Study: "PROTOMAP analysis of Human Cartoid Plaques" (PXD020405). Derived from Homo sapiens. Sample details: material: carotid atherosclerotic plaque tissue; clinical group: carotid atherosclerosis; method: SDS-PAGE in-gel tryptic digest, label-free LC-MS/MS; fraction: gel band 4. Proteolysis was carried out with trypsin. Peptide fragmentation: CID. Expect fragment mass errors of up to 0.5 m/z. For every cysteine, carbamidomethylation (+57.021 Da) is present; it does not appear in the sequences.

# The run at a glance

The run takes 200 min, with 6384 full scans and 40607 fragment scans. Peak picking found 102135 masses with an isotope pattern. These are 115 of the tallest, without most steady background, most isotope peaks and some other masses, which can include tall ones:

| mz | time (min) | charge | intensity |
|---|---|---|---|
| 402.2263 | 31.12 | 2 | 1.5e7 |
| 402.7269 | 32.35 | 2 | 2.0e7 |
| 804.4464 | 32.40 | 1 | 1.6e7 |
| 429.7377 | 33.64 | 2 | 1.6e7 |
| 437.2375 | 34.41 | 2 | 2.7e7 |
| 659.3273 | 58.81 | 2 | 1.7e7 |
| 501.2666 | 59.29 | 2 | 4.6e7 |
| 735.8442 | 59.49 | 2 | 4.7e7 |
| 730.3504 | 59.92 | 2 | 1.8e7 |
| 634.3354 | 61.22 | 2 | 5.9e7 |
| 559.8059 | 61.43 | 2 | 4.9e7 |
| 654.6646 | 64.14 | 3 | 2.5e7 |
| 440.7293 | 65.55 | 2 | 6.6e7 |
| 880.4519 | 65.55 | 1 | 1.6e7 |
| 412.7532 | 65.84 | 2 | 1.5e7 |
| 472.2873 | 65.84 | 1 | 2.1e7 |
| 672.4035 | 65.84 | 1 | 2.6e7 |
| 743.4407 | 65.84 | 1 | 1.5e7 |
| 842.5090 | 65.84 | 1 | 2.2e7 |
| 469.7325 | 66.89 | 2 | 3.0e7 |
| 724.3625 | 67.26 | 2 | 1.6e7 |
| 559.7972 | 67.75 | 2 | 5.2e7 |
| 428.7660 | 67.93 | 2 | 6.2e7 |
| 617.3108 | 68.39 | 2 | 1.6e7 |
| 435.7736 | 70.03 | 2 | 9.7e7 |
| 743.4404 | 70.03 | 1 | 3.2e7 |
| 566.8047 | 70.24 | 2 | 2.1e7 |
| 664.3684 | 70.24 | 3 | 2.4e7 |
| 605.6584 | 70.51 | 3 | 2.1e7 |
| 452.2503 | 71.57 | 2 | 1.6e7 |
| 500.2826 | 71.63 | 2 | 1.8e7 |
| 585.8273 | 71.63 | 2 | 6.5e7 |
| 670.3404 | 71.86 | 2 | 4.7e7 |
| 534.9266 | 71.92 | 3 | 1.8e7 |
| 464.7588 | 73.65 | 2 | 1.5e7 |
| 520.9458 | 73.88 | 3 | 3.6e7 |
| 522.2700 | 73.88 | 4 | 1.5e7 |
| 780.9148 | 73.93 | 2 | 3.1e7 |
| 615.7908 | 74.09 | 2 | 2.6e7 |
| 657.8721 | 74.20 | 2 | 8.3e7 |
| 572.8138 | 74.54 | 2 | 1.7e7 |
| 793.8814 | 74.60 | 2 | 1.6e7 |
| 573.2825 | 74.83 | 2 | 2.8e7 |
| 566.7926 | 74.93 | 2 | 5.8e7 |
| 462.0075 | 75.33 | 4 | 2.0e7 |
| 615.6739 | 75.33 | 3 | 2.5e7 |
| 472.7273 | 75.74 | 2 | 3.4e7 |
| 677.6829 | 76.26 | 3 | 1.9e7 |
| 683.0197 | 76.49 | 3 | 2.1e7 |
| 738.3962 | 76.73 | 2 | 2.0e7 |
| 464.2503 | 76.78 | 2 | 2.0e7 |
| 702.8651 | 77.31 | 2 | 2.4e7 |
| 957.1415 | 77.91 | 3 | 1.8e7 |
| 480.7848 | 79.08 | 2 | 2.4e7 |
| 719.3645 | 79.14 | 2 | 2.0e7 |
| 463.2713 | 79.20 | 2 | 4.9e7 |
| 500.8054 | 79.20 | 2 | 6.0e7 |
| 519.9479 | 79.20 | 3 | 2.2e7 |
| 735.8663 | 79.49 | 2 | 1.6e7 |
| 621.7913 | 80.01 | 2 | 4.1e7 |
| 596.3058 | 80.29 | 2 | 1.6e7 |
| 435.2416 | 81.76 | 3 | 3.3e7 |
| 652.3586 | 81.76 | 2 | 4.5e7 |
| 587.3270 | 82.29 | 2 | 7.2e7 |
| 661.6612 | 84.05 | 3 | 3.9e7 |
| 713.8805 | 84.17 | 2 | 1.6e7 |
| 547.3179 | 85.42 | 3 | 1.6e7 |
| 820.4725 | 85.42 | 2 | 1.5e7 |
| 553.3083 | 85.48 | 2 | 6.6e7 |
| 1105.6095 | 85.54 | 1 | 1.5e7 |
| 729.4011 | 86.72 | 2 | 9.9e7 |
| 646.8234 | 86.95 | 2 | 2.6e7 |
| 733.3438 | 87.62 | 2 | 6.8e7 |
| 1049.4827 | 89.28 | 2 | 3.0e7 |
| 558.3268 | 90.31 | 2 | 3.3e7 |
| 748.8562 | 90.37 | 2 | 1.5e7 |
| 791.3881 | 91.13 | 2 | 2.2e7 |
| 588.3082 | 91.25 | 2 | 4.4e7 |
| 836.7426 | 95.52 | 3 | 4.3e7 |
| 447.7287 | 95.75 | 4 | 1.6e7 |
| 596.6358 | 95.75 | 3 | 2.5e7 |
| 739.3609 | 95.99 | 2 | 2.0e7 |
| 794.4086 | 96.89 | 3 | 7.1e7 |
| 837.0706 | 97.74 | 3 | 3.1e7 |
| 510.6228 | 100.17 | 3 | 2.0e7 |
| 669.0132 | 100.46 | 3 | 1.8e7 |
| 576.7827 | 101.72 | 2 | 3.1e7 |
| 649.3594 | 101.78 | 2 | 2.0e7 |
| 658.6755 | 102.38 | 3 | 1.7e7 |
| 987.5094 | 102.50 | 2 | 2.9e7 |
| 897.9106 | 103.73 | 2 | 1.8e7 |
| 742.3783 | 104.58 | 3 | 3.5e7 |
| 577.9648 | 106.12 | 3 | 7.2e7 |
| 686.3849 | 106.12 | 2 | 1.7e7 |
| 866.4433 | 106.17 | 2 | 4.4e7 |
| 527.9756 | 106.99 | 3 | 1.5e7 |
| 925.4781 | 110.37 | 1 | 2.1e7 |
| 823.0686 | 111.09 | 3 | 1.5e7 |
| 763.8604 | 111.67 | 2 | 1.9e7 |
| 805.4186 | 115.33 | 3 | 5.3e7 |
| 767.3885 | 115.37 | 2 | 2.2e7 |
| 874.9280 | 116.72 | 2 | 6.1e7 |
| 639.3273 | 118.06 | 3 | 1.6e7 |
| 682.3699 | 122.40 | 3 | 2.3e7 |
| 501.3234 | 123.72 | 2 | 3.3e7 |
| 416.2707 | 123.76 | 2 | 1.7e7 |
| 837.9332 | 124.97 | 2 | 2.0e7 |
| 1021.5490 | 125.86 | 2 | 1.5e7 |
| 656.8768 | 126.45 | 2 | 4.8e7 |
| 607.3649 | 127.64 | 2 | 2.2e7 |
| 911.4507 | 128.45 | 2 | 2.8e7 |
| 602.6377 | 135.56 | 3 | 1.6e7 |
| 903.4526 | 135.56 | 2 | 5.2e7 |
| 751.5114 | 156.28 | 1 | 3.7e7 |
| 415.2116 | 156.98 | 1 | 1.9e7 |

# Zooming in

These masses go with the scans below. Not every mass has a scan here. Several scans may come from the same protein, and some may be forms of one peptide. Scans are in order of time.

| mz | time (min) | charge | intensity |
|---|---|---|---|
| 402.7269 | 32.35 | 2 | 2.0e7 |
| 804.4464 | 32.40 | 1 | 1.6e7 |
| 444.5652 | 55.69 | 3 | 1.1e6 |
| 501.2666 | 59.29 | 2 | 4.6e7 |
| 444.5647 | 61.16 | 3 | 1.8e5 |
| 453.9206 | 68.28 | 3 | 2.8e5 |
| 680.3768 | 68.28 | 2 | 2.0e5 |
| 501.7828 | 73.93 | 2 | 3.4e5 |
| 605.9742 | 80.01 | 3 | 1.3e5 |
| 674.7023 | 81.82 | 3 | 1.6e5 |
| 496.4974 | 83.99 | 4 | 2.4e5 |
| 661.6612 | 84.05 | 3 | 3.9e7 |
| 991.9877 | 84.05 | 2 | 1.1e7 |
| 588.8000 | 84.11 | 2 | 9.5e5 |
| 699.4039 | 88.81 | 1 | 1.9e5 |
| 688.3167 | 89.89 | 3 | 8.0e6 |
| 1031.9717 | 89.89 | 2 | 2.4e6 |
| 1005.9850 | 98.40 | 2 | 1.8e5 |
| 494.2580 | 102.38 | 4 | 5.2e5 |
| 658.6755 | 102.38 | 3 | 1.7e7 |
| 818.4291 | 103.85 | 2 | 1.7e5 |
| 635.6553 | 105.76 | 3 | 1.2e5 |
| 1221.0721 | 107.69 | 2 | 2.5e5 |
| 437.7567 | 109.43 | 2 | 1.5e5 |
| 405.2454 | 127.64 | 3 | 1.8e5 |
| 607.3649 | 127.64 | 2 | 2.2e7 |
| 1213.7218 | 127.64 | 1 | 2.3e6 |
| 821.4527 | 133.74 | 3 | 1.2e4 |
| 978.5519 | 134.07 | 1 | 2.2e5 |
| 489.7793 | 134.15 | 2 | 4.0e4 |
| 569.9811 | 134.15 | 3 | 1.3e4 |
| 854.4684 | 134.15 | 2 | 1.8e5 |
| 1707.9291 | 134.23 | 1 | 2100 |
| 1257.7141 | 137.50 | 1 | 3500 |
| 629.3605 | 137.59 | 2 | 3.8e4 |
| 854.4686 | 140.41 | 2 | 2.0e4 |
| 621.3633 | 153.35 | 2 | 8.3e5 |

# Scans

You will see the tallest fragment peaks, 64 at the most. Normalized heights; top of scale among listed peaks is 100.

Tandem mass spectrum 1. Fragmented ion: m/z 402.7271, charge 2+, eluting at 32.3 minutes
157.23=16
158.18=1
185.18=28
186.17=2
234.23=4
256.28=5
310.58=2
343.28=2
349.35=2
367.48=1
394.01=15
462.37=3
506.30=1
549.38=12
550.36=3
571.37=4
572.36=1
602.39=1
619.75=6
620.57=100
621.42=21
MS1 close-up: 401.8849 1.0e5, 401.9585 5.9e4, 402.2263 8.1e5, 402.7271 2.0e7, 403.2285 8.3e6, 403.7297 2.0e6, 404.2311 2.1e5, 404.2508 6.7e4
Best candidate: ALASIDSK (prob. 0.99)
Source protein: Vinculin (VCL, P18206)
Labelled peaks: {"157.23": "a2", "185.18": "b2", "234.23": "y2", "256.28": "b3", "343.28": "b4", "394.01": "precursor-H2O^2", "462.37": "y4", "549.38": "y5", "550.36": "y5 13C", "571.37": "b6", "572.36": "b6 13C", "602.39": "y6-H2O", "620.57": "y6", "621.42": "y6 13C"}

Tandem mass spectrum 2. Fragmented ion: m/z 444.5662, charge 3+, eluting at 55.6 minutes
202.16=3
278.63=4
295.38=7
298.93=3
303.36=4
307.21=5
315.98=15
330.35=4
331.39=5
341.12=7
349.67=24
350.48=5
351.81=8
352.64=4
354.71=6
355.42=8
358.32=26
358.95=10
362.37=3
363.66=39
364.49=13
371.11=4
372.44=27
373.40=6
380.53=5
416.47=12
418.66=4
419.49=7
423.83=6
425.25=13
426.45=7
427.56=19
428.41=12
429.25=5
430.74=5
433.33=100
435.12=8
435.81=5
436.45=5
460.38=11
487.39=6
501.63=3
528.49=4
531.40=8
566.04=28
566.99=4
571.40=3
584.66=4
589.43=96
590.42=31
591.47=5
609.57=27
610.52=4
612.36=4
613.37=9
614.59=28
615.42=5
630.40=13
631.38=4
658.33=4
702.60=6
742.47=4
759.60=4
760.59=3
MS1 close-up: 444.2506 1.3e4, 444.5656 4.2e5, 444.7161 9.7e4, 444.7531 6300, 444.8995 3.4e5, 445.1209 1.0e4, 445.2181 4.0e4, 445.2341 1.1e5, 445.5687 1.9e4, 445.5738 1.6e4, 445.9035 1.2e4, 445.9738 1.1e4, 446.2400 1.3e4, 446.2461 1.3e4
Best candidate: NSKN(deam)QGIEEALK (prob. 0.70) / NSKNQ(deam)GIEEALK (prob. 0.30)
The doubt is over which residue is modified.
Source protein: Vinculin (VCL, P18206)
Labelled peaks, assuming the first: {"202.16": "b2", "315.98": "b6^2", "330.35": "b3", "331.39": "y3", "363.66": "b7-H2O^2 or b7-NH3^2", "372.44": "b7^2", "460.38": "y4", "566.04": "y10^2", "589.43": "y5", "590.42": "y5 13C", "609.57": "y11^2", "630.40": "b6", "631.38": "b6 13C", "702.60": "y6", "759.60": "y7"}

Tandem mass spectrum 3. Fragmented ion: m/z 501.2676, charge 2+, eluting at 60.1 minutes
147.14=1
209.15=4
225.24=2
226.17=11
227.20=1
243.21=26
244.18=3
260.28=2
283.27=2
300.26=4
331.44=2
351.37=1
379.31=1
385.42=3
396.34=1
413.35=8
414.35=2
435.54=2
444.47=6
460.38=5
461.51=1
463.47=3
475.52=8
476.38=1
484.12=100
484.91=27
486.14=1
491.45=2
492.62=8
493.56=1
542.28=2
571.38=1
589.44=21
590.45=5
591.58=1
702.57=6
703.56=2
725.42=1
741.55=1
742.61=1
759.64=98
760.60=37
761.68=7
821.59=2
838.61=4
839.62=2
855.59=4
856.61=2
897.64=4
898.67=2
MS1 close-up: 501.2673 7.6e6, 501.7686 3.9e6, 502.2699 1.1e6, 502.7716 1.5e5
Best candidate: NQGIEEALK (prob. 0.99)
Source protein: Vinculin (VCL, P18206)
Labelled peaks: {"226.17": "b2-NH3", "243.21": "b2", "260.28": "y2", "300.26": "b3", "331.44": "y3", "385.42": "a4", "413.35": "b4", "414.35": "b4 13C", "444.47": "y8^2", "460.38": "y4", "461.51": "y4 13C", "492.62": "precursor-H2O^2", "589.44": "y5", "590.45": "y5 13C", "702.57": "y6", "703.56": "y6 13C", "759.64": "y7", "760.60": "y7 13C", "838.61": "b8-NH3", "839.62": "b8-NH3 13C", "855.59": "b8", "856.61": "b8 13C"}

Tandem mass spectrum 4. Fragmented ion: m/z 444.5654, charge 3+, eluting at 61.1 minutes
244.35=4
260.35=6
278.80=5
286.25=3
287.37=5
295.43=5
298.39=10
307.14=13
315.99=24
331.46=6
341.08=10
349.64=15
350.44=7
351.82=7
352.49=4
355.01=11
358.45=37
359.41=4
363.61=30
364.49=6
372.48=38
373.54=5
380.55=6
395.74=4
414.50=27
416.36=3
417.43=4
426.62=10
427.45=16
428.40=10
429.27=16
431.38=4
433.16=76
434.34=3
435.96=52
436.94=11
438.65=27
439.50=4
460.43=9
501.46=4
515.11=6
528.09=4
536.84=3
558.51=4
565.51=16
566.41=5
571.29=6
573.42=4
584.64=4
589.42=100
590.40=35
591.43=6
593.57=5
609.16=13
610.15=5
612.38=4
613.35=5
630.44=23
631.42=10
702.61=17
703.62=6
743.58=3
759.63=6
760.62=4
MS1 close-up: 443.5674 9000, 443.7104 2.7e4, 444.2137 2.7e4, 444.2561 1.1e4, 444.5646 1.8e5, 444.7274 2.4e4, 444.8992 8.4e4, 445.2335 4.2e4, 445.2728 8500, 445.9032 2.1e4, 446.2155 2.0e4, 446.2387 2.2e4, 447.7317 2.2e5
Best candidate: N(deam)SKNQGIEEALK (prob. 0.40) / NSKN(deam)QGIEEALK (prob. 0.40) / NSKNQ(deam)GIEEALK (prob. 0.15)
The doubt is over which residue is modified.
Source protein: Vinculin (VCL, P18206)
Labelled peaks, assuming the first: {"260.35": "y2", "315.99": "b6^2", "372.48": "b7^2", "438.65": "precursor-H2O^3", "460.43": "y4", "565.51": "y10^2", "573.42": "b5", "589.42": "y5", "590.40": "y5 13C", "609.16": "y11^2", "630.44": "b6", "631.42": "b6 13C", "702.61": "y6", "703.62": "y6 13C", "743.58": "b7", "759.63": "y7", "760.62": "y7 13C"}

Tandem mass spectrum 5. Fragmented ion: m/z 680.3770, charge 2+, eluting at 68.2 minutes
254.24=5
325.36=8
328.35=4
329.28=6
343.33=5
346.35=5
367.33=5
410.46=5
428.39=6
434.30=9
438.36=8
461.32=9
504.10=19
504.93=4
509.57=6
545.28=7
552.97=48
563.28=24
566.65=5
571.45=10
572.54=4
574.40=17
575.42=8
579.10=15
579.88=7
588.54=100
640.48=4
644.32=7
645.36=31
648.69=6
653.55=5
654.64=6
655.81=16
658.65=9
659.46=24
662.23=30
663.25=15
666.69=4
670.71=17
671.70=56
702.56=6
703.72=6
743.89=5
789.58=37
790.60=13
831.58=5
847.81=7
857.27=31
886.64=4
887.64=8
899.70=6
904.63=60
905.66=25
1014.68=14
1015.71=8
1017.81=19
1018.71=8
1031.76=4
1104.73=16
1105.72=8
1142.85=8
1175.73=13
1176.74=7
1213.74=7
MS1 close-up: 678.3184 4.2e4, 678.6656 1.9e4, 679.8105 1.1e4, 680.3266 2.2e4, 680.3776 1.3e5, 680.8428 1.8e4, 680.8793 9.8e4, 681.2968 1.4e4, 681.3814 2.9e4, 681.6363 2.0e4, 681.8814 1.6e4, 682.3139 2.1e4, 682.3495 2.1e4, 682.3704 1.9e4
Compared with scan 1, the neutral mass is about 555.30 Da heavier. Recurring here: that scan's b4 and b6. Moved by the same mass: that scan's y2 to 789.58 (y7 here), y4 to 1017.81 (y9 here), y5 to 1104.73 (y10 here), y6 to 1175.73 (y11 here).
Best candidate: ALASIDSKLN(deam)QAK (prob. 0.98)
Source protein: Vinculin (VCL, P18206)
Labelled peaks: {"325.36": "b4-H2O", "328.35": "y3-H2O", "329.28": "y3-NH3", "343.33": "b4", "346.35": "y3", "428.39": "a5", "438.36": "b5-H2O", "461.32": "y4", "509.57": "y9^2", "552.97": "y10^2", "571.45": "b6", "572.54": "b6 13C", "574.40": "y5", "575.42": "y5 13C", "588.54": "y11^2", "640.48": "b7-H2O", "671.70": "precursor-H2O^2", "702.56": "y6", "789.58": "y7", "790.60": "y7 13C", "886.64": "y8-H2O", "887.64": "y8-NH3", "899.70": "b9", "904.63": "y8", "905.66": "y8 13C", "1014.68": "b10", "1015.71": "b10 13C", "1017.81": "y9", "1018.71": "y9 13C", "1104.73": "y10", "1105.72": "y10 13C", "1142.85": "b11", "1175.73": "y11", "1176.74": "y11 13C", "1213.74": "b12"}

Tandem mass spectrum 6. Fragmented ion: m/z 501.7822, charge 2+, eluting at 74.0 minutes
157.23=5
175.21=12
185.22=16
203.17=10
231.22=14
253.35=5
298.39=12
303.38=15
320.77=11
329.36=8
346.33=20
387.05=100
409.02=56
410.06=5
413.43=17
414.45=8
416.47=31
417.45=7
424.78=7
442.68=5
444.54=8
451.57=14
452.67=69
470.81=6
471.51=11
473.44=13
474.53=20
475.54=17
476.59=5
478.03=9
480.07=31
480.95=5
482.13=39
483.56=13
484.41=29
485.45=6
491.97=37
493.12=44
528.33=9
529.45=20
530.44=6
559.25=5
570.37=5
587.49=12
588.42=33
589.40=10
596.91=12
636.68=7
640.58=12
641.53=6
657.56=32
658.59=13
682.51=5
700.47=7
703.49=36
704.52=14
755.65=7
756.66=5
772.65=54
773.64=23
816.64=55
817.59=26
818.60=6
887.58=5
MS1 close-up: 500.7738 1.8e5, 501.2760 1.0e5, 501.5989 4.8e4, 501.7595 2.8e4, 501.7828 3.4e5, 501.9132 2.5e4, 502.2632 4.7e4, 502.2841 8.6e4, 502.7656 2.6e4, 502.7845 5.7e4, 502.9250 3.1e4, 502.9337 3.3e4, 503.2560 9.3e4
Best candidate: TEDQILKR (prob. 0.99)
Source protein: Vinculin (VCL, P18206)
Labelled peaks: {"157.23": "y1-H2O", "175.21": "y1", "203.17": "a2", "231.22": "b2", "303.38": "y2", "329.36": "y5^2", "346.33": "b3", "387.05": "y6^2", "416.47": "y3", "417.45": "y3 13C", "451.57": "y7^2", "493.12": "precursor-H2O^2", "529.45": "y4", "530.44": "y4 13C", "570.37": "b5-NH3", "587.49": "b5", "640.58": "y5-NH3", "641.53": "y5-NH3 13C", "657.56": "y5", "658.59": "y5 13C", "682.51": "b6-H2O", "700.47": "b6", "755.65": "y6-NH3", "772.65": "y6", "773.64": "y6 13C"}

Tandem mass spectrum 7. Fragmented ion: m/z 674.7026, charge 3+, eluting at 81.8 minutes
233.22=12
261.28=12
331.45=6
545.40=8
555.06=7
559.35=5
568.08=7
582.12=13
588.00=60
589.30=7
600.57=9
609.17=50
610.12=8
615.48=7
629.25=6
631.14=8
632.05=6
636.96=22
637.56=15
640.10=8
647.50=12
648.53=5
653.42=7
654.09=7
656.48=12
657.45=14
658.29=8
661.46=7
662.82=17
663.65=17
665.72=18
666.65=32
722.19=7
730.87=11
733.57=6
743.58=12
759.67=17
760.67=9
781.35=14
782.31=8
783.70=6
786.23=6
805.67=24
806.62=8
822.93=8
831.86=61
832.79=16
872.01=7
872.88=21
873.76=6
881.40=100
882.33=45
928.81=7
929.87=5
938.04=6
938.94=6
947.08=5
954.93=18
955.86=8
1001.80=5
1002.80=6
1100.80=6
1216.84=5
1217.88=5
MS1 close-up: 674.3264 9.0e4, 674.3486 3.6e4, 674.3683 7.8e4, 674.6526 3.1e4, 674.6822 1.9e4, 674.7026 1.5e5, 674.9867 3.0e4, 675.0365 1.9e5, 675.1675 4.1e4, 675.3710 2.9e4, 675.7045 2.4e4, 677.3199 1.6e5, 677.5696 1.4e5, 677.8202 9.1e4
Best candidate: IFVTTKN(deam)SKNQGIEEALK selected as M+1 (prob. 0.45) / IFVTTKNSKN(deam)QGIEEALK selected as M+1 (prob. 0.30) / something else (prob. 0.25)
Source protein: Vinculin (VCL, P18206), if the peptide is right
Labelled peaks, assuming the first: {"233.22": "a2", "261.28": "b2", "331.45": "y3", "568.08": "b10^2", "588.00": "y16^3", "589.30": "y5", "609.17": "y11^2", "636.96": "y17^3", "666.65": "y12^2", "730.87": "y13^2", "759.67": "y7", "760.67": "y7 13C", "781.35": "y14^2", "805.67": "b7", "806.62": "b7 13C", "831.86": "y15^2", "881.40": "y16^2", "954.93": "y17^2", "1001.80": "y9", "1002.80": "b9-H2O", "1216.84": "y11"}

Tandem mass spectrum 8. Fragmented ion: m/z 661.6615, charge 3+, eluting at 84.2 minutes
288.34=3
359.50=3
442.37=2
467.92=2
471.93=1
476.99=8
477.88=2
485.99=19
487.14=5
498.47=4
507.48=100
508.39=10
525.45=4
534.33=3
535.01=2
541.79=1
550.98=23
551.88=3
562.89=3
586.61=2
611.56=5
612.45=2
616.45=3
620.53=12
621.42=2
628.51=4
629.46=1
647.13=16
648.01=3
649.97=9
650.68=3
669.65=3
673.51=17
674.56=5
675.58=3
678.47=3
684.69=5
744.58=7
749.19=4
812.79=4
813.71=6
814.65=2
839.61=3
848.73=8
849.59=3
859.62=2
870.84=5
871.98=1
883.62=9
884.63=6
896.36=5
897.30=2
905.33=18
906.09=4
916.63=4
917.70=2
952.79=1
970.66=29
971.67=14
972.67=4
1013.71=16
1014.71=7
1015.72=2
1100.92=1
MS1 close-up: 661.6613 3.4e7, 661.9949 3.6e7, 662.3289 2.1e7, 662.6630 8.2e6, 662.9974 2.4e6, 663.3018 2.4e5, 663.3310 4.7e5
Best candidate: GWLRDPSASPGDAGEQAIR (prob. 0.99)
Source protein: Vinculin (VCL, P18206)
Labelled peaks: {"288.34": "y2", "359.50": "y3", "442.37": "b8^2", "476.99": "b9-H2O^2", "485.99": "b9^2", "507.48": "y10^2", "534.33": "b10^2", "550.98": "y11^2", "562.89": "b11^2", "616.45": "y5", "620.53": "b12^2", "628.51": "b5", "629.46": "b5 13C", "647.13": "b13-H2O^2", "673.51": "y6", "674.56": "y6 13C", "678.47": "y14^2", "684.69": "b14^2", "744.58": "y7", "749.19": "b15^2", "848.73": "b17^2", "859.62": "y8", "870.84": "y17^2", "883.62": "b8", "884.63": "b8 13C", "905.33": "b18^2", "916.63": "y9", "917.70": "y9 13C", "970.66": "b9", "971.67": "b9 13C", "1013.71": "y10", "1014.71": "y10 13C"}

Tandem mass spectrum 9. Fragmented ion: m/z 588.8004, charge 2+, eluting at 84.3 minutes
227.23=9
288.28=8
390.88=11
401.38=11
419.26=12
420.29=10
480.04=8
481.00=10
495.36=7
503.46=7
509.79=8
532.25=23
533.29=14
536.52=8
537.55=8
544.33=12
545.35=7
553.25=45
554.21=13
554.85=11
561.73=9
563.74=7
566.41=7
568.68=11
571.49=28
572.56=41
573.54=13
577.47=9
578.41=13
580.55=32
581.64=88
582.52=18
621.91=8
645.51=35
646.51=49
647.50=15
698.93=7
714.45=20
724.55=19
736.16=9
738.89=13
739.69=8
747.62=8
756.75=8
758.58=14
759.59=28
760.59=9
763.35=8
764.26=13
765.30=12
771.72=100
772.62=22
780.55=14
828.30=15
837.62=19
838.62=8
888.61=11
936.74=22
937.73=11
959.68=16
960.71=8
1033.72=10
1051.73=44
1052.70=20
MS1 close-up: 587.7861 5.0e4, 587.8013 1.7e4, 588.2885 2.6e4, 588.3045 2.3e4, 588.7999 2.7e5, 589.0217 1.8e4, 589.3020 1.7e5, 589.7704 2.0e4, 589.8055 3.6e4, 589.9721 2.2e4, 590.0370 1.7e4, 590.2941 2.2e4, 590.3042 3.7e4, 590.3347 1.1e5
Best candidate: MSAEIN(deam)EIIR (prob. 0.25) / something else (prob. 0.75)
Source protein: Vinculin (VCL, P18206), if the peptide is right
Labelled peaks: {"288.28": "y2", "401.38": "y3", "419.26": "b4", "480.04": "y8^2", "532.25": "b5", "645.51": "y5", "758.58": "y6"}

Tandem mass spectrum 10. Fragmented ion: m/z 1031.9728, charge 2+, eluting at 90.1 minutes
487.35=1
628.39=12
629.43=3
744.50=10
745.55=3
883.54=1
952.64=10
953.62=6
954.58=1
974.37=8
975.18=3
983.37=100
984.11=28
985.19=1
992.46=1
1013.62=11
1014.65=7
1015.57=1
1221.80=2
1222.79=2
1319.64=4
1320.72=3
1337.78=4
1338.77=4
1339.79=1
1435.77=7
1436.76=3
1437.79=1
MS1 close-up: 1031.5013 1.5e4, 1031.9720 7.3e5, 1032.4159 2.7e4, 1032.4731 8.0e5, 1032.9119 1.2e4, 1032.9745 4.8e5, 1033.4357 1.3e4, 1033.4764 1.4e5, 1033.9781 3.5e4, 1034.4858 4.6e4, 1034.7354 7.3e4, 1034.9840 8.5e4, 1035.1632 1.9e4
Relative to scan 8, the neutral mass is about 79.97 Da heavier. The peaks in common include scan 8's b5, b8, y7 and y10.
Best candidate: GWLRDPSAS(ph)PGDAGEQAIR (prob. 0.85) / something else (prob. 0.15)
Source protein: Vinculin (VCL, P18206)
Labelled peaks: {"487.35": "y4", "628.39": "b5", "629.43": "b5 13C", "744.50": "y7", "745.55": "y7 13C", "883.54": "b8", "952.64": "b9-H3PO4", "953.62": "b9-H3PO4 13C", "983.37": "precursor-H3PO4^2", "1013.62": "y10", "1014.65": "y10 13C", "1221.80": "b12-H3PO4", "1222.79": "b12-H3PO4 13C", "1319.64": "b12", "1337.78": "y14-H3PO4", "1435.77": "y14", "1436.76": "y14 13C"}

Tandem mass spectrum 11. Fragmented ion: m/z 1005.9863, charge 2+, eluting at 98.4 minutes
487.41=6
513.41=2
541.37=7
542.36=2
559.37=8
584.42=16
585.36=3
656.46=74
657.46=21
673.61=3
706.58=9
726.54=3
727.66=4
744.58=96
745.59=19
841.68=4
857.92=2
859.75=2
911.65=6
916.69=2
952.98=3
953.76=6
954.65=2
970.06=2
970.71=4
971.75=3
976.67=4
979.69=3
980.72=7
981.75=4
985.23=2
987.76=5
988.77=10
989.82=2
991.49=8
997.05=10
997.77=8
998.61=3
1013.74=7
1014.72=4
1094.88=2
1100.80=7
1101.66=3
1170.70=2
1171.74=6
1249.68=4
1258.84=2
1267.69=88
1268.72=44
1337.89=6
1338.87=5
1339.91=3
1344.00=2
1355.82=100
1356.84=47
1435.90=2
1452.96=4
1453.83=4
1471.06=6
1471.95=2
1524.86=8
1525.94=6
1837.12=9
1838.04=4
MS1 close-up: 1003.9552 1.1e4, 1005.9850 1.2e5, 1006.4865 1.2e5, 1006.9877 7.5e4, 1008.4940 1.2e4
Compared with scan 8, the neutral mass is about 28.00 Da heavier. The peaks in common include scan 8's y6, y7, y8, y9 and y10. Shifted by that mass: that scan's b5 to 656.46, b8 to 911.65.
Best candidate: (fo)-GWLRDPSASPGDAGEQAIR (prob. 0.85) / something else (prob. 0.15)
Source protein: Vinculin (VCL, P18206)
Labelled peaks: {"487.41": "y4", "513.41": "a4", "541.37": "b4", "542.36": "b4 13C", "656.46": "b5", "657.46": "b5 13C", "673.61": "y6", "726.54": "y7-H2O", "744.58": "y7", "745.59": "y7 13C", "841.68": "y8-H2O", "859.75": "y8", "911.65": "b8", "916.69": "y9", "970.71": "a9", "980.72": "b9-H2O", "997.05": "precursor-H2O^2", "1013.74": "y10", "1014.72": "y10 13C", "1100.80": "y11", "1101.66": "y11 13C", "1171.74": "y12", "1249.68": "b12-H2O", "1258.84": "y13", "1267.69": "b12", "1268.72": "b12 13C", "1337.89": "y14-H2O", "1355.82": "y14", "1356.84": "y14 13C", "1452.96": "y15-H2O", "1453.83": "y15-NH3", "1524.86": "b15", "1525.94": "b15 13C", "1837.12": "b18", "1838.04": "b18 13C"}

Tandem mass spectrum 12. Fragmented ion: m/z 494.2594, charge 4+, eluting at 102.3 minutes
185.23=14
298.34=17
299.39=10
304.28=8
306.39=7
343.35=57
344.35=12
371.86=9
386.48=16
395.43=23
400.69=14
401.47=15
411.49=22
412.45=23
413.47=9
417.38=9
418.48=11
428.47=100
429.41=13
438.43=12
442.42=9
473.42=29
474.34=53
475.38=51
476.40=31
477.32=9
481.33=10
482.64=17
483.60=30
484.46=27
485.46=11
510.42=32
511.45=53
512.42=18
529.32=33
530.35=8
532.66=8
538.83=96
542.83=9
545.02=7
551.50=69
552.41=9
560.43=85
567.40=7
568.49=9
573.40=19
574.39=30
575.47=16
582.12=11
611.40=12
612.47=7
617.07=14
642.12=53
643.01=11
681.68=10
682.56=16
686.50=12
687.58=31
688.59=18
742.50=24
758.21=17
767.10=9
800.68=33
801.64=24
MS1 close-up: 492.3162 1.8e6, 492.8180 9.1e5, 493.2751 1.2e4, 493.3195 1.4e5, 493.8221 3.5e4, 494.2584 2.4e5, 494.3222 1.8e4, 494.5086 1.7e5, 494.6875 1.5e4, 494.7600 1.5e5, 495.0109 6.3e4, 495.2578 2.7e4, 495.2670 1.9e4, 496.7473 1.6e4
Best candidate: LVQAAQMLQSDPYSVPAR (prob. 0.99)
Source protein: Vinculin (VCL, P18206)
Labelled peaks: {"185.23": "a2", "306.39": "b6^2", "343.35": "y3", "395.43": "b4-NH3 or y7^2", "412.45": "b4", "442.42": "y4", "483.60": "b5 or b9-H2O^2", "529.32": "y5", "530.35": "y5 13C", "560.43": "y10^2", "611.40": "b6", "617.07": "y11^2", "642.12": "b12^2", "682.56": "y12^2", "742.50": "b7", "767.10": "b14^2"}

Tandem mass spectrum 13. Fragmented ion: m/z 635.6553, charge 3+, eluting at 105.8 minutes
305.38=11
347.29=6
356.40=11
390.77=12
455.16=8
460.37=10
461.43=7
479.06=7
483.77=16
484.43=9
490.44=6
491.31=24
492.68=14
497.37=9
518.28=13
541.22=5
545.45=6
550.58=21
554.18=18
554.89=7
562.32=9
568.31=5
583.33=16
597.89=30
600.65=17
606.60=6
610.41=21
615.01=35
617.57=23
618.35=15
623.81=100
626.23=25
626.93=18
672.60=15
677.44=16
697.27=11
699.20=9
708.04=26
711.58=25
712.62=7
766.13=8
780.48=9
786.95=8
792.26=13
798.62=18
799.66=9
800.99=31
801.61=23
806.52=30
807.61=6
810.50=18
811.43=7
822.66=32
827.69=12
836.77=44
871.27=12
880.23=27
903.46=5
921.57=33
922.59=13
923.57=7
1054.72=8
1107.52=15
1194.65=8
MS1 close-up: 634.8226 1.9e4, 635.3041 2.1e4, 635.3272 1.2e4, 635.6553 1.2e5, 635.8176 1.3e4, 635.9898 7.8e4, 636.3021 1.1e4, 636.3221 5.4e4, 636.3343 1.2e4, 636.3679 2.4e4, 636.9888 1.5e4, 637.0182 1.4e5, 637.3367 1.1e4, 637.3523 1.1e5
Best candidate: RVLQLTSWDEDAWASK (prob. 0.99)
Source protein: Vinculin (VCL, P18206)
Labelled peaks: {"305.38": "y3", "356.40": "b6^2", "491.31": "y4", "497.37": "b4", "550.58": "b9^2", "562.32": "y5", "597.89": "y10^2", "610.41": "b5", "615.01": "b10^2", "672.60": "b11^2", "677.44": "y6", "699.20": "b12-H2O^2", "708.04": "b12^2", "711.58": "b6", "712.62": "b6 13C", "798.62": "b7", "799.66": "b7 13C", "800.99": "b13^2", "806.52": "y7", "807.61": "y7 13C", "827.69": "b14-H2O^2", "836.77": "b14^2", "871.27": "b15-H2O^2", "880.23": "b15^2", "903.46": "y8-H2O", "921.57": "y8", "922.59": "y8 13C", "1107.52": "y9", "1194.65": "y10"}

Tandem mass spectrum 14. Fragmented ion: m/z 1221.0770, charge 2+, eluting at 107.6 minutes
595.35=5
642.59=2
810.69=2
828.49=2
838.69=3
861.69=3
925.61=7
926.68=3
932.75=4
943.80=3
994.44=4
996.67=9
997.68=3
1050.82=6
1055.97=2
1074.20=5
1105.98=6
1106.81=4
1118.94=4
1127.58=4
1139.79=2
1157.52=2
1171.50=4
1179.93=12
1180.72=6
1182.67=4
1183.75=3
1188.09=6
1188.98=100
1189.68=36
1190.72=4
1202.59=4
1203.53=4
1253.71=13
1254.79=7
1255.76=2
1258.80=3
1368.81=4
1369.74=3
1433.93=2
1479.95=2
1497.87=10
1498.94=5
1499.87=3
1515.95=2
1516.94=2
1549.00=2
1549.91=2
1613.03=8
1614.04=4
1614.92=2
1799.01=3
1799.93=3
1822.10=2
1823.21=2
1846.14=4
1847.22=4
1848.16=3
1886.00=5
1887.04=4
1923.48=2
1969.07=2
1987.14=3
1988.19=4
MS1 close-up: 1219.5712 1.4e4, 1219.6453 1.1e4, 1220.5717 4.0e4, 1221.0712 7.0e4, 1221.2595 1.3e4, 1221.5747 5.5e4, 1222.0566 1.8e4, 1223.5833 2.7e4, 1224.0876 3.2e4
Best candidate: VLQLTSWDEDAWASKDTEAM(ox)K selected as M+1 (prob. 0.99)
Source protein: Vinculin (VCL, P18206)
Labelled peaks: {"595.35": "y5", "642.59": "b6", "810.69": "b7-H2O", "838.69": "y7", "996.67": "y9", "997.68": "y9 13C", "1050.82": "y18^2", "1182.67": "y10", "1183.75": "y10 13C", "1253.71": "y11", "1254.79": "y11 13C", "1258.80": "b11", "1368.81": "y12", "1369.74": "y12 13C", "1497.87": "y13 or b13-H2O", "1515.95": "b13", "1516.94": "b13 13C", "1799.01": "y15", "1799.93": "y15 13C", "1846.14": "b16", "1847.22": "b16 13C", "1886.00": "y16", "1887.04": "y16 13C", "1969.07": "y17-H2O", "1987.14": "y17", "1988.19": "y17 13C"}

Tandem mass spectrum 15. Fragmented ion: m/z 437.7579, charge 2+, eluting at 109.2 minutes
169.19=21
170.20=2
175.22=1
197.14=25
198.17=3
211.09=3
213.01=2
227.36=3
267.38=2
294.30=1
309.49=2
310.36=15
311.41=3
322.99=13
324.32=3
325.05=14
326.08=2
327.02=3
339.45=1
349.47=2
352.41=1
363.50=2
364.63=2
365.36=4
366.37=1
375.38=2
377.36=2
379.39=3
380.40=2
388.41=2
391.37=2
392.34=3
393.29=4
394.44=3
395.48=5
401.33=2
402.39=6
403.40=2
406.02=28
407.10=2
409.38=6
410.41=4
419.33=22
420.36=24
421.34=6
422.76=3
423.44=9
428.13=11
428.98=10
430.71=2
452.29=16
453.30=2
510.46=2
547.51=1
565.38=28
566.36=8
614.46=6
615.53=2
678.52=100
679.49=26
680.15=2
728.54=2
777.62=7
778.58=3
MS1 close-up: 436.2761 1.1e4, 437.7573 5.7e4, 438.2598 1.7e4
Best candidate: PVLISAM(ox)K (prob. 0.99)
Source protein: Vinculin (VCL, P18206)
Labelled peaks: {"169.19": "a2", "197.14": "b2", "294.30": "y2", "310.36": "b3", "365.36": "y3", "423.44": "b4", "452.29": "y4", "453.30": "y4 13C", "510.46": "b5", "565.38": "y5", "566.36": "y5 13C", "678.52": "y6", "679.49": "y6 13C", "728.54": "b7", "777.62": "y7", "778.58": "y7 13C"}

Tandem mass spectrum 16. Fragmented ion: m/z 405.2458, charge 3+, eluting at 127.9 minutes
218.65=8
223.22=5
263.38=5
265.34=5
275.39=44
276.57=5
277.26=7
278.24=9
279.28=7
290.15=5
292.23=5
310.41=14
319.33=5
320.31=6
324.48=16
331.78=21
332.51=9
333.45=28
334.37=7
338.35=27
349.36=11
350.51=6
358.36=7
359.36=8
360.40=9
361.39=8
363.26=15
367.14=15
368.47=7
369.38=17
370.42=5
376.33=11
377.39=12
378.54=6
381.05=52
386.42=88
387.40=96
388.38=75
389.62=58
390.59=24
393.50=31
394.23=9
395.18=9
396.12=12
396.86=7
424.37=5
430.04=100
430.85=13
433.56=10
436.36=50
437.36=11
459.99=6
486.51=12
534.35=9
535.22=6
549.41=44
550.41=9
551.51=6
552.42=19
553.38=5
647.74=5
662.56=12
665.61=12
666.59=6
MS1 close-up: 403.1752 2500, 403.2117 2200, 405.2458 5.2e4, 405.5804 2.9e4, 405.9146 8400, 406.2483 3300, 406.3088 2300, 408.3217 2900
Best candidate: ELLPVLISAMK (prob. 0.99)
Source protein: Vinculin (VCL, P18206)
Labelled peaks: {"275.39": "y5^2", "278.24": "y2", "324.48": "b6-H2O^2", "331.78": "y6^2", "333.45": "b6^2", "338.35": "b3-H2O", "349.36": "y3", "381.05": "b7-H2O^2 or y7^2", "430.04": "y8^2", "433.56": "b8^2", "436.36": "y4", "437.36": "y4 13C", "486.51": "y9^2", "549.41": "y5", "550.41": "y5 13C", "552.42": "b5", "553.38": "b5 13C", "662.56": "y6", "665.61": "b6", "666.59": "b6 13C"}

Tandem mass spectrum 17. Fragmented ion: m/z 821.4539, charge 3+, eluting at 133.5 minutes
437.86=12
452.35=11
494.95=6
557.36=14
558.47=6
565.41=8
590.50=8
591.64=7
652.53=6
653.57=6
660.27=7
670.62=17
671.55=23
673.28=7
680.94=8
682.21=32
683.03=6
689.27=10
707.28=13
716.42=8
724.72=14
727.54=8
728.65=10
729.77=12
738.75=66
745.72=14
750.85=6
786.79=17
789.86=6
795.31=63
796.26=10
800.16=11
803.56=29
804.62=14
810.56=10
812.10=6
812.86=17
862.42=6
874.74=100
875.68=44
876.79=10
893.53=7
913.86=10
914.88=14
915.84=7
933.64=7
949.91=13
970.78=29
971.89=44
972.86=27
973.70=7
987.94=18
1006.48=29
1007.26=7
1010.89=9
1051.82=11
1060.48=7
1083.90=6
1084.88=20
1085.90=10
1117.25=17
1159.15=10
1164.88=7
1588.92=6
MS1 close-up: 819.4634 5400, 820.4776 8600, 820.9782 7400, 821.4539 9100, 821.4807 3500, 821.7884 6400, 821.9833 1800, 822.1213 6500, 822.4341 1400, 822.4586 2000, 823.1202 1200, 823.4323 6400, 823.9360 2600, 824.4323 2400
Best candidate: VMLVNSM(ox)NTVKELLPVLISAM(ox)K (prob. 0.80) / VM(ox)LVNSMNTVKELLPVLISAM(ox)K (prob. 0.10)
The doubt is over which residue is modified.
Source protein: Vinculin (VCL, P18206)
Labelled peaks, assuming the first: {"437.86": "y8^2", "452.35": "y4", "557.36": "b5", "558.47": "b5 13C", "565.41": "y5", "670.62": "y12-H2O^2", "682.21": "b12^2", "707.28": "y19^3", "738.75": "b13^2", "795.31": "b14^2", "874.74": "y8", "875.68": "y8 13C", "949.91": "b17^2", "970.78": "y9-NH3", "987.94": "y9", "1006.48": "b9 or b18^2", "1010.89": "y18^2", "1060.48": "y19^2", "1083.90": "y10-NH3", "1588.92": "b14"}

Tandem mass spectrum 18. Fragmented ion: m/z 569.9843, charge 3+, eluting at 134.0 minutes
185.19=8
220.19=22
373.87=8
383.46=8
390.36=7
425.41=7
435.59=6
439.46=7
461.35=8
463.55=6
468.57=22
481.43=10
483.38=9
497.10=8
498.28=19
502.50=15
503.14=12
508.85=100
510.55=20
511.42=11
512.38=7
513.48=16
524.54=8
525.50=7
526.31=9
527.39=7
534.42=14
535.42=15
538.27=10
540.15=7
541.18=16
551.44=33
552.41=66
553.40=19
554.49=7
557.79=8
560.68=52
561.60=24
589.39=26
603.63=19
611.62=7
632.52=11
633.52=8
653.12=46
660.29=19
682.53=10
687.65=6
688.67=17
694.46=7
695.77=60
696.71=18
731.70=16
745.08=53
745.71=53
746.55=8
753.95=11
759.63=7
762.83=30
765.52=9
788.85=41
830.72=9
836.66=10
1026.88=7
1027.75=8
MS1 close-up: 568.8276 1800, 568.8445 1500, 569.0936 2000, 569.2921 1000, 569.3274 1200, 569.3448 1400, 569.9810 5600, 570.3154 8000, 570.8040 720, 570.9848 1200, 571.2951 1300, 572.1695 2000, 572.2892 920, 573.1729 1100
Best candidate: AIPDLTAPVAAVQAAVSN (prob. 0.90)
Source protein: Vinculin (VCL, P18206)
Labelled peaks: {"185.19": "b2", "220.19": "y2", "390.36": "y4", "461.35": "y5", "510.55": "b5", "551.44": "b12-H2O^2", "560.68": "b12^2", "589.39": "y6", "611.62": "b6", "660.29": "b14^2", "682.53": "b7", "688.67": "y7", "695.77": "b15^2", "745.08": "b16^2", "759.63": "y8", "788.85": "b17^2", "830.72": "y9", "1026.88": "y11"}

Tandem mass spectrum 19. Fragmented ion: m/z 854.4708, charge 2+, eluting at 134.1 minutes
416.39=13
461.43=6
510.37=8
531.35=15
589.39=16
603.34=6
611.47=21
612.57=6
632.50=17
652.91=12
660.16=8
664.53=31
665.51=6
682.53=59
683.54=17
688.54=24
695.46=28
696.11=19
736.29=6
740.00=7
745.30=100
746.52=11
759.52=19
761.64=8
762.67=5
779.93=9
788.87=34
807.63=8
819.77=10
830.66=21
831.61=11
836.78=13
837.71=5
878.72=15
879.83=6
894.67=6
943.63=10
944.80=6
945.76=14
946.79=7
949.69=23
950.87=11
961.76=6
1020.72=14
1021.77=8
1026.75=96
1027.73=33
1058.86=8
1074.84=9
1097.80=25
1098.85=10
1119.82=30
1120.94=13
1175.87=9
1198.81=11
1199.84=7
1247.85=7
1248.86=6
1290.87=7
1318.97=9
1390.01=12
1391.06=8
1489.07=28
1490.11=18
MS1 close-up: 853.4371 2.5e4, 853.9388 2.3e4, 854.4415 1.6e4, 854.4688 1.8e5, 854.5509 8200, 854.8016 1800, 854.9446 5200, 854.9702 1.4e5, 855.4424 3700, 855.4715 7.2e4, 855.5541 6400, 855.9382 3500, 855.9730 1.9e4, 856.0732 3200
The same neutral mass as scan 18, in a different charge state and at about the same time. Shared peaks include scan 18's b6, b7, y5, y6, y7, y8, y9 and y11.
Best candidate: AIPDLTAPVAAVQAAVSN (prob. 0.99)
Source protein: Vinculin (VCL, P18206)
Labelled peaks: {"461.43": "y5", "510.37": "b5", "589.39": "y6", "611.47": "b6", "612.57": "b6 13C", "664.53": "b7-H2O", "682.53": "b7", "683.54": "b7 13C", "688.54": "y7", "759.52": "y8", "761.64": "b8-H2O", "830.66": "y9", "831.61": "y9 13C", "878.72": "b9", "879.83": "b9 13C", "949.69": "b10", "950.87": "b10 13C", "1020.72": "b11", "1021.77": "b11 13C", "1026.75": "y11", "1027.73": "y11 13C", "1097.80": "y12", "1098.85": "y12 13C", "1119.82": "b12", "1120.94": "b12 13C", "1198.81": "y13", "1199.84": "y13 13C", "1247.85": "b13", "1248.86": "b13 13C", "1290.87": "a14", "1318.97": "b14", "1390.01": "b15", "1391.06": "b15 13C", "1489.07": "b16", "1490.11": "b16 13C"}

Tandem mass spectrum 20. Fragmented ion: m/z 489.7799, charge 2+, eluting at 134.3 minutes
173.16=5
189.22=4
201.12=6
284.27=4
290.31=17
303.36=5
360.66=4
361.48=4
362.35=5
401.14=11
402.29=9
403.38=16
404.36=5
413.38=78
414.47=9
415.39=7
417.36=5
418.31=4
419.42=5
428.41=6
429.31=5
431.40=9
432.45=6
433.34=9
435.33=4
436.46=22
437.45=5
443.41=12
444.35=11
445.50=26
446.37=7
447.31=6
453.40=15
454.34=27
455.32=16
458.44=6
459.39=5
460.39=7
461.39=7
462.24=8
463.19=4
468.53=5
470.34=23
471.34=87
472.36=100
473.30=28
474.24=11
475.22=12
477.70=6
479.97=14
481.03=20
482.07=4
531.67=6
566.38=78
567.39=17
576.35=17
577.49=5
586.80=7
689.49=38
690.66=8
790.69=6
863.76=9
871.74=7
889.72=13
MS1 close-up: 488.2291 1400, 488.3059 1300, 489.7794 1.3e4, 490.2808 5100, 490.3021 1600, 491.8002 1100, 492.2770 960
Best candidate: GILEYLTVA (prob. 0.99)
Source protein: Vinculin (VCL, P18206)
Labelled peaks: {"189.22": "y2", "284.27": "b3", "290.31": "y3", "403.38": "y4", "404.36": "y4 13C", "413.38": "b4", "414.47": "b4 13C", "481.03": "precursor-H2O^2", "566.38": "y5", "567.39": "y5 13C", "576.35": "b5", "577.49": "b5 13C", "689.49": "b6", "690.66": "b6 13C", "889.72": "b8"}

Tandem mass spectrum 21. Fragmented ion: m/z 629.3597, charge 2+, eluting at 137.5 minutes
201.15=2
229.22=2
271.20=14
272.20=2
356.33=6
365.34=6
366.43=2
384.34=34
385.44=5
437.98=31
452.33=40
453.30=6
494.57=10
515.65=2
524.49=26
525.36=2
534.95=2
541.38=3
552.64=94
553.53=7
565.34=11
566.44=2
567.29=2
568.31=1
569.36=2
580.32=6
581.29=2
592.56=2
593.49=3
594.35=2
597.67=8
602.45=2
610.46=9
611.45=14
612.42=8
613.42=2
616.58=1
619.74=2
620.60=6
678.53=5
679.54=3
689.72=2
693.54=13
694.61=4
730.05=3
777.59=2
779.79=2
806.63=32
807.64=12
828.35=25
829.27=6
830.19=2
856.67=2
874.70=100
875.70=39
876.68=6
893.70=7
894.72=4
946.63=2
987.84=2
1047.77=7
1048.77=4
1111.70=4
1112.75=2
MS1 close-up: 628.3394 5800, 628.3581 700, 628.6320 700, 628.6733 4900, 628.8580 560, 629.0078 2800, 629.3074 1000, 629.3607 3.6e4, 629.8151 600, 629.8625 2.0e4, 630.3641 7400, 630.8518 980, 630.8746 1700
Compared with scan 15, this peptide measures about 383.20 Da heavier. Shared peaks include scan 15's y3, y4, y5 and y6. Moved by the same mass: that scan's b2 to 580.32 (b5 here), b3 to 693.54 (b6 here), b4 to 806.63 (b7 here), b5 to 893.70 (b8 here), b7 to 1111.70 (b10 here).
Best candidate: (fo)-ELLPVLISAM(ox)K (prob. 0.85) / something else (prob. 0.15)
Source protein: Vinculin (VCL, P18206)
Labelled peaks: {"271.20": "b2", "356.33": "a3", "365.34": "y3", "384.34": "b3", "385.44": "b3 13C", "437.98": "y8^2", "452.33": "y4", "494.57": "y9^2", "565.34": "y5", "566.44": "y5 13C", "580.32": "b5", "581.29": "b5 13C", "620.60": "precursor-H2O^2", "678.53": "y6", "693.54": "b6", "694.61": "b6 13C", "806.63": "b7", "807.64": "b7 13C", "856.67": "y8-H2O", "874.70": "y8", "875.70": "y8 13C", "893.70": "b8", "894.72": "b8 13C", "946.63": "b9-H2O", "987.84": "y9", "1111.70": "b10", "1112.75": "b10 13C"}

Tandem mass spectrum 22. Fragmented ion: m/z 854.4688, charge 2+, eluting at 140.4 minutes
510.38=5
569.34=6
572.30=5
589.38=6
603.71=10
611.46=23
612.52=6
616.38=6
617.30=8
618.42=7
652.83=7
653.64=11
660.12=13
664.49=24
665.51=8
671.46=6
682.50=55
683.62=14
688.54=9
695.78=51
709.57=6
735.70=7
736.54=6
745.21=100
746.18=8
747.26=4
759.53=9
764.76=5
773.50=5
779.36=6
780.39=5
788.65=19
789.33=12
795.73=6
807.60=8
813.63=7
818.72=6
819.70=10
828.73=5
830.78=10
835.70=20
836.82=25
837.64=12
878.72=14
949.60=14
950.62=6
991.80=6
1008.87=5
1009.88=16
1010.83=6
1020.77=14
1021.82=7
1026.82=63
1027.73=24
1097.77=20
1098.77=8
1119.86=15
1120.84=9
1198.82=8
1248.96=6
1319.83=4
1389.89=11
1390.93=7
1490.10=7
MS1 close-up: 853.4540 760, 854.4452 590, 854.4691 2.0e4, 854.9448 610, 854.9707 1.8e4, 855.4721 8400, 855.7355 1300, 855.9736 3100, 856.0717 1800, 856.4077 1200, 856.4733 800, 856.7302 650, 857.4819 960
The same precursor as scan 19, but 6 min later. Shared peaks include scan 19's b15, y6, y7, y8, y9, y11, y12 and y13.
Best candidate: AIPDLTAPVAAVQAAVSN (prob. 0.99)
Source protein: Vinculin (VCL, P18206)
Labelled peaks: {"510.38": "b5", "589.38": "y6", "611.46": "b6", "612.52": "b6 13C", "664.49": "b7-H2O", "671.46": "y7-NH3", "682.50": "b7", "683.62": "b7 13C", "688.54": "y7", "759.53": "y8", "813.63": "y9-NH3", "830.78": "y9", "878.72": "b9", "949.60": "b10", "950.62": "b10 13C", "1020.77": "b11", "1021.82": "b11 13C", "1026.82": "y11", "1027.73": "y11 13C", "1097.77": "y12", "1098.77": "y12 13C", "1119.86": "b12", "1120.84": "b12 13C", "1198.82": "y13", "1389.89": "b15", "1390.93": "b15 13C"}

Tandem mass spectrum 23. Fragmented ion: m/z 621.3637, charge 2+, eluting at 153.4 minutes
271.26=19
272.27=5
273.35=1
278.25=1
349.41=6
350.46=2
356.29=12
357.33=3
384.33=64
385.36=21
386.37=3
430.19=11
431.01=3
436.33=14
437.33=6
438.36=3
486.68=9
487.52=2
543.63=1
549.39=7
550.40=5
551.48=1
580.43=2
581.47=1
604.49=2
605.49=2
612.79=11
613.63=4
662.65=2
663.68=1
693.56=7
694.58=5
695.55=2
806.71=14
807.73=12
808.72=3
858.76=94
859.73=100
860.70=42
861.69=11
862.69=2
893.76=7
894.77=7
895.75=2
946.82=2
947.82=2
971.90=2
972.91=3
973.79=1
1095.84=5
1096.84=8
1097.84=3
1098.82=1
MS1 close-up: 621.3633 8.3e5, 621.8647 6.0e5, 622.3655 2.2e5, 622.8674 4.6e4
Compared with scan 21, the neutral mass is about 15.99 Da lighter. Recurring here: scan 21's b2, b3, b6, b7 and b8. Shifted by that mass: that scan's b10 to 1095.84, y3 to 349.41, y4 to 436.33, y5 to 549.39, y6 to 662.65.
Best candidate: (fo)-ELLPVLISAMK (prob. 0.85) / something else (prob. 0.15)
Source protein: Vinculin (VCL, P18206)
Labelled peaks: {"271.26": "b2", "349.41": "y3", "350.46": "y3 13C", "356.29": "a3", "384.33": "b3", "385.36": "b3 13C", "430.19": "y8^2", "436.33": "y4", "486.68": "y9^2", "549.39": "y5", "612.79": "precursor-H2O^2", "662.65": "y6", "663.68": "y6 13C", "693.56": "b6", "806.71": "b7", "858.76": "y8", "893.76": "b8", "946.82": "b9-H2O", "1095.84": "b10"}

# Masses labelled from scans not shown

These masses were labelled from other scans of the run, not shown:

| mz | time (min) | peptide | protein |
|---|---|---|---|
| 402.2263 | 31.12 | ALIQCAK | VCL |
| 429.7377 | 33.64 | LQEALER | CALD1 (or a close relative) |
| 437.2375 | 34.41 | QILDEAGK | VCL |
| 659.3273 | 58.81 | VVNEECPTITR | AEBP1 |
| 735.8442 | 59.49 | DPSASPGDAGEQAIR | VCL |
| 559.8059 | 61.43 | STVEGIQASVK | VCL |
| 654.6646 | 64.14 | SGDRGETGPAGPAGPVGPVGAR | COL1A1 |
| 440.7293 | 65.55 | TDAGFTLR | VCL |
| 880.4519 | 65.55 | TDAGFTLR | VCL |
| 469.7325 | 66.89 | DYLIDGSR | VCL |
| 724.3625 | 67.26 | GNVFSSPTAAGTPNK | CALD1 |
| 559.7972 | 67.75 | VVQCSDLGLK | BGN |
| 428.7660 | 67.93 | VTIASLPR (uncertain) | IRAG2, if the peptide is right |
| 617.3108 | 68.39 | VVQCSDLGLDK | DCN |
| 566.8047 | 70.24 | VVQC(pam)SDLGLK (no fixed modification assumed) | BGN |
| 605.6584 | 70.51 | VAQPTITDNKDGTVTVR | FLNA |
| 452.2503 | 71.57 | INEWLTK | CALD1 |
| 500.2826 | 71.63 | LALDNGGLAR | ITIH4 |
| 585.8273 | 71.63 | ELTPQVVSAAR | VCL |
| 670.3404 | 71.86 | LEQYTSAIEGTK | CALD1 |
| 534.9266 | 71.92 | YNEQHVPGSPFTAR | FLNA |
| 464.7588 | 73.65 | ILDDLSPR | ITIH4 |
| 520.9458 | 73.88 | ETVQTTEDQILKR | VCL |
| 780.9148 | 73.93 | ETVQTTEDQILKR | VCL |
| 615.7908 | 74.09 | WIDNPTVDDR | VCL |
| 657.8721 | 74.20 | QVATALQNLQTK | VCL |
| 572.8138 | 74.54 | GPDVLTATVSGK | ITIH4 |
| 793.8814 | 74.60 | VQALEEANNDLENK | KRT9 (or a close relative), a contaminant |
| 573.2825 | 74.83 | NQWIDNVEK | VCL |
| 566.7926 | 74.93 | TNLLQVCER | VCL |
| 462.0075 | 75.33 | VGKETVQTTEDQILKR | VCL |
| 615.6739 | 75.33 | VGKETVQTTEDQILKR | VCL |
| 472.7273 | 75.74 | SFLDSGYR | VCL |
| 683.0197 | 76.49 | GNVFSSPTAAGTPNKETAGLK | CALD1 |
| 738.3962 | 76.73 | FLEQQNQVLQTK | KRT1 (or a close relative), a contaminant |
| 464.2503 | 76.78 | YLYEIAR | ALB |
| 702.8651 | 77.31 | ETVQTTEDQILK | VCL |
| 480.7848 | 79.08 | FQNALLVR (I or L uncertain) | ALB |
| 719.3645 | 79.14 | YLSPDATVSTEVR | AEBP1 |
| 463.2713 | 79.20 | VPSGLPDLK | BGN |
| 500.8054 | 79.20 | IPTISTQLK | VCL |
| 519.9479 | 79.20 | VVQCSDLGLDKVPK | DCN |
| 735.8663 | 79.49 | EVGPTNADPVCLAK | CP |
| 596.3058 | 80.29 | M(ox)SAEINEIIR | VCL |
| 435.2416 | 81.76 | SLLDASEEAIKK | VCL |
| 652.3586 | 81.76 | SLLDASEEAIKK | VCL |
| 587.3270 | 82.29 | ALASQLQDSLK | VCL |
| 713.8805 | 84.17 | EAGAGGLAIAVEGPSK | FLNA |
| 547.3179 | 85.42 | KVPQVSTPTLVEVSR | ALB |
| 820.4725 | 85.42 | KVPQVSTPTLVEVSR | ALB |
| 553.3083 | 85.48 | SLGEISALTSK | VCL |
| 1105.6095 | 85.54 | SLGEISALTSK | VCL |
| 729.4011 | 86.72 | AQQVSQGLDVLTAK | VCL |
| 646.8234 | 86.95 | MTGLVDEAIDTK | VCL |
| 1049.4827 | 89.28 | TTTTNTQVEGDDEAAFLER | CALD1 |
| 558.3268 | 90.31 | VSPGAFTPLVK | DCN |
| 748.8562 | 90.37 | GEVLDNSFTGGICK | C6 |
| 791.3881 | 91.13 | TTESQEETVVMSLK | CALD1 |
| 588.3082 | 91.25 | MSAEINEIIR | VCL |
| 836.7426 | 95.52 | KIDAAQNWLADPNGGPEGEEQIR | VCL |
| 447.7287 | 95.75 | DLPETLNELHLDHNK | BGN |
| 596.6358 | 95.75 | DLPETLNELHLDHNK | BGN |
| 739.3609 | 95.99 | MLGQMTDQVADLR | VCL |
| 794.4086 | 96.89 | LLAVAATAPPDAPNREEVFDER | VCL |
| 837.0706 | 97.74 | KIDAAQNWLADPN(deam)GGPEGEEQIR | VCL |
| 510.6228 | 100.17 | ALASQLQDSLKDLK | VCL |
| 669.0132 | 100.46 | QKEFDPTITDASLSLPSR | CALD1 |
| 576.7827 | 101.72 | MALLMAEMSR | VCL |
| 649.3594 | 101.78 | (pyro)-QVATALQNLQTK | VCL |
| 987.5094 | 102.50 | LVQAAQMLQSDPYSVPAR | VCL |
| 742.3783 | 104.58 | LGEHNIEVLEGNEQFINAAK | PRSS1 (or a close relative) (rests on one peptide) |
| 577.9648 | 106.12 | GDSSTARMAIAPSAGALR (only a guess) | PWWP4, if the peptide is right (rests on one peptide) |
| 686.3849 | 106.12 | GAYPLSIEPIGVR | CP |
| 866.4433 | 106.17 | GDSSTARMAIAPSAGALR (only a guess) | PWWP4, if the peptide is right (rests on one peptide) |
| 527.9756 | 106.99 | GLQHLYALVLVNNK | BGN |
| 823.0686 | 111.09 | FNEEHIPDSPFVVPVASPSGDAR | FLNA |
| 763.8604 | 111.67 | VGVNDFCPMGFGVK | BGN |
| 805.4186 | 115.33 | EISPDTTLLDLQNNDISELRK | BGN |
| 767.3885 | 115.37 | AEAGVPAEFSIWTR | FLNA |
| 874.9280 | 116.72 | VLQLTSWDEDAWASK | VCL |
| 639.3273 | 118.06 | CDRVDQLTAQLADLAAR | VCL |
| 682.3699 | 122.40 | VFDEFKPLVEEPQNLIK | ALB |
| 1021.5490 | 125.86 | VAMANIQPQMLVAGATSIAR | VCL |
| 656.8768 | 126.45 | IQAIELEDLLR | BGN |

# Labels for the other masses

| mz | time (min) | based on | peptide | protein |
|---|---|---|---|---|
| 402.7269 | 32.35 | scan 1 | ALASIDSK | VCL |
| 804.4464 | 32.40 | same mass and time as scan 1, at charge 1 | ALASIDSK | VCL |
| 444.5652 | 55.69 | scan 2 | NSKN(deam)QGIEEALK (site uncertain) | VCL |
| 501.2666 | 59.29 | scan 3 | NQGIEEALK | VCL |
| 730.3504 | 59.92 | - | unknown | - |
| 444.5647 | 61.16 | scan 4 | N(deam)SKNQGIEEALK (site uncertain) | VCL |
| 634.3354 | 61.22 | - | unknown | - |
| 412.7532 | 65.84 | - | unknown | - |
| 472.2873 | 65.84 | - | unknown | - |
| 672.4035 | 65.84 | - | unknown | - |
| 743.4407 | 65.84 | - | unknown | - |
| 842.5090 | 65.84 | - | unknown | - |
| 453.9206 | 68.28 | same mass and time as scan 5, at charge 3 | ALASIDSKLN(deam)QAK | VCL |
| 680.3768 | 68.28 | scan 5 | ALASIDSKLN(deam)QAK | VCL |
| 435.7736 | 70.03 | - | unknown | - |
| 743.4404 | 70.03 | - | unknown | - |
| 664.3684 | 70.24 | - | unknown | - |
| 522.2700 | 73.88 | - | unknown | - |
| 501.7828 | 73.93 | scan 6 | TEDQILKR | VCL |
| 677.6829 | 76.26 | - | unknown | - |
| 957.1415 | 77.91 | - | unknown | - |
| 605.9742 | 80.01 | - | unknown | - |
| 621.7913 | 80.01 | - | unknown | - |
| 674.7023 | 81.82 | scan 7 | IFVTTKN(deam)SKNQGIEEALK selected as M+1 (only a guess) | VCL, if the peptide is right |
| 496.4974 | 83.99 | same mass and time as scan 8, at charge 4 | GWLRDPSASPGDAGEQAIR | VCL |
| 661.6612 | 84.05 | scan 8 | GWLRDPSASPGDAGEQAIR | VCL |
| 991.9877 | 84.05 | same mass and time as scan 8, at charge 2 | GWLRDPSASPGDAGEQAIR | VCL |
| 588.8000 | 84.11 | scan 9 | MSAEIN(deam)EIIR (only a guess) | VCL, if the peptide is right |
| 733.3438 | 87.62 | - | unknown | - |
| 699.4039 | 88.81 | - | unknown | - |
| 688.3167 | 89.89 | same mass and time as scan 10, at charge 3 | GWLRDPSAS(ph)PGDAGEQAIR | VCL |
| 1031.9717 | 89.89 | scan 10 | GWLRDPSAS(ph)PGDAGEQAIR | VCL |
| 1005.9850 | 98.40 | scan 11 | (fo)-GWLRDPSASPGDAGEQAIR | VCL |
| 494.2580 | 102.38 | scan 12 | LVQAAQMLQSDPYSVPAR | VCL |
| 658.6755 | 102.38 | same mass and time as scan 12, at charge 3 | LVQAAQMLQSDPYSVPAR | VCL |
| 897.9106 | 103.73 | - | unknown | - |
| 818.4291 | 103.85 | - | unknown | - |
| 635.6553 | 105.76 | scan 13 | RVLQLTSWDEDAWASK | VCL |
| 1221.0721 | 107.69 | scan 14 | VLQLTSWDEDAWASKDTEAM(ox)K selected as M+1 | VCL |
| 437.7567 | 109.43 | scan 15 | PVLISAM(ox)K | VCL |
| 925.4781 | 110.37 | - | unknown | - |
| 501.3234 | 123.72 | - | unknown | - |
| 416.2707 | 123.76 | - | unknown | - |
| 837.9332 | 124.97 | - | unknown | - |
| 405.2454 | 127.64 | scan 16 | ELLPVLISAMK | VCL |
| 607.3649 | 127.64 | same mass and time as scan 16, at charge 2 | ELLPVLISAMK | VCL |
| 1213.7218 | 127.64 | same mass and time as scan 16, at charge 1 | ELLPVLISAMK | VCL |
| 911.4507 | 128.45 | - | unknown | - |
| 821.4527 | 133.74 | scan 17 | VMLVNSM(ox)NTVKELLPVLISAM(ox)K (site uncertain) | VCL |
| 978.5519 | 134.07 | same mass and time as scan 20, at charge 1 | GILEYLTVA | VCL |
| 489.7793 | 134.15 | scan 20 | GILEYLTVA | VCL |
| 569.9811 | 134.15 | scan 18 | AIPDLTAPVAAVQAAVSN | VCL |
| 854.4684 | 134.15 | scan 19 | AIPDLTAPVAAVQAAVSN | VCL |
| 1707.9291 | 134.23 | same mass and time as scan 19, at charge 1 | AIPDLTAPVAAVQAAVSN | VCL |
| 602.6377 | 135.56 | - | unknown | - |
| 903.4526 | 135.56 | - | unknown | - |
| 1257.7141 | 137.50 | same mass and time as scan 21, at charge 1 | (fo)-ELLPVLISAM(ox)K | VCL |
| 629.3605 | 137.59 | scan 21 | (fo)-ELLPVLISAM(ox)K | VCL |
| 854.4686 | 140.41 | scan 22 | AIPDLTAPVAAVQAAVSN | VCL |
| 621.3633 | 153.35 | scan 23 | (fo)-ELLPVLISAMK | VCL |
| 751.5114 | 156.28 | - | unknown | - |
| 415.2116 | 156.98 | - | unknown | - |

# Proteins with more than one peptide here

- Scans 1, 2, 3, 4, 5, 6, 8, 10, 11, 12, 13, 14, 15, 16, 17, 18, 19, 20, 21, 22 and 23: 14 peptides of Vinculin (VCL, P18206). These scans cover residues 36-53, 65-72, 88-105, 140-148, 189-210, 217-228, 246-267 and 269-300 of its 1134 residues. Scans 7 and 9 may belong here too.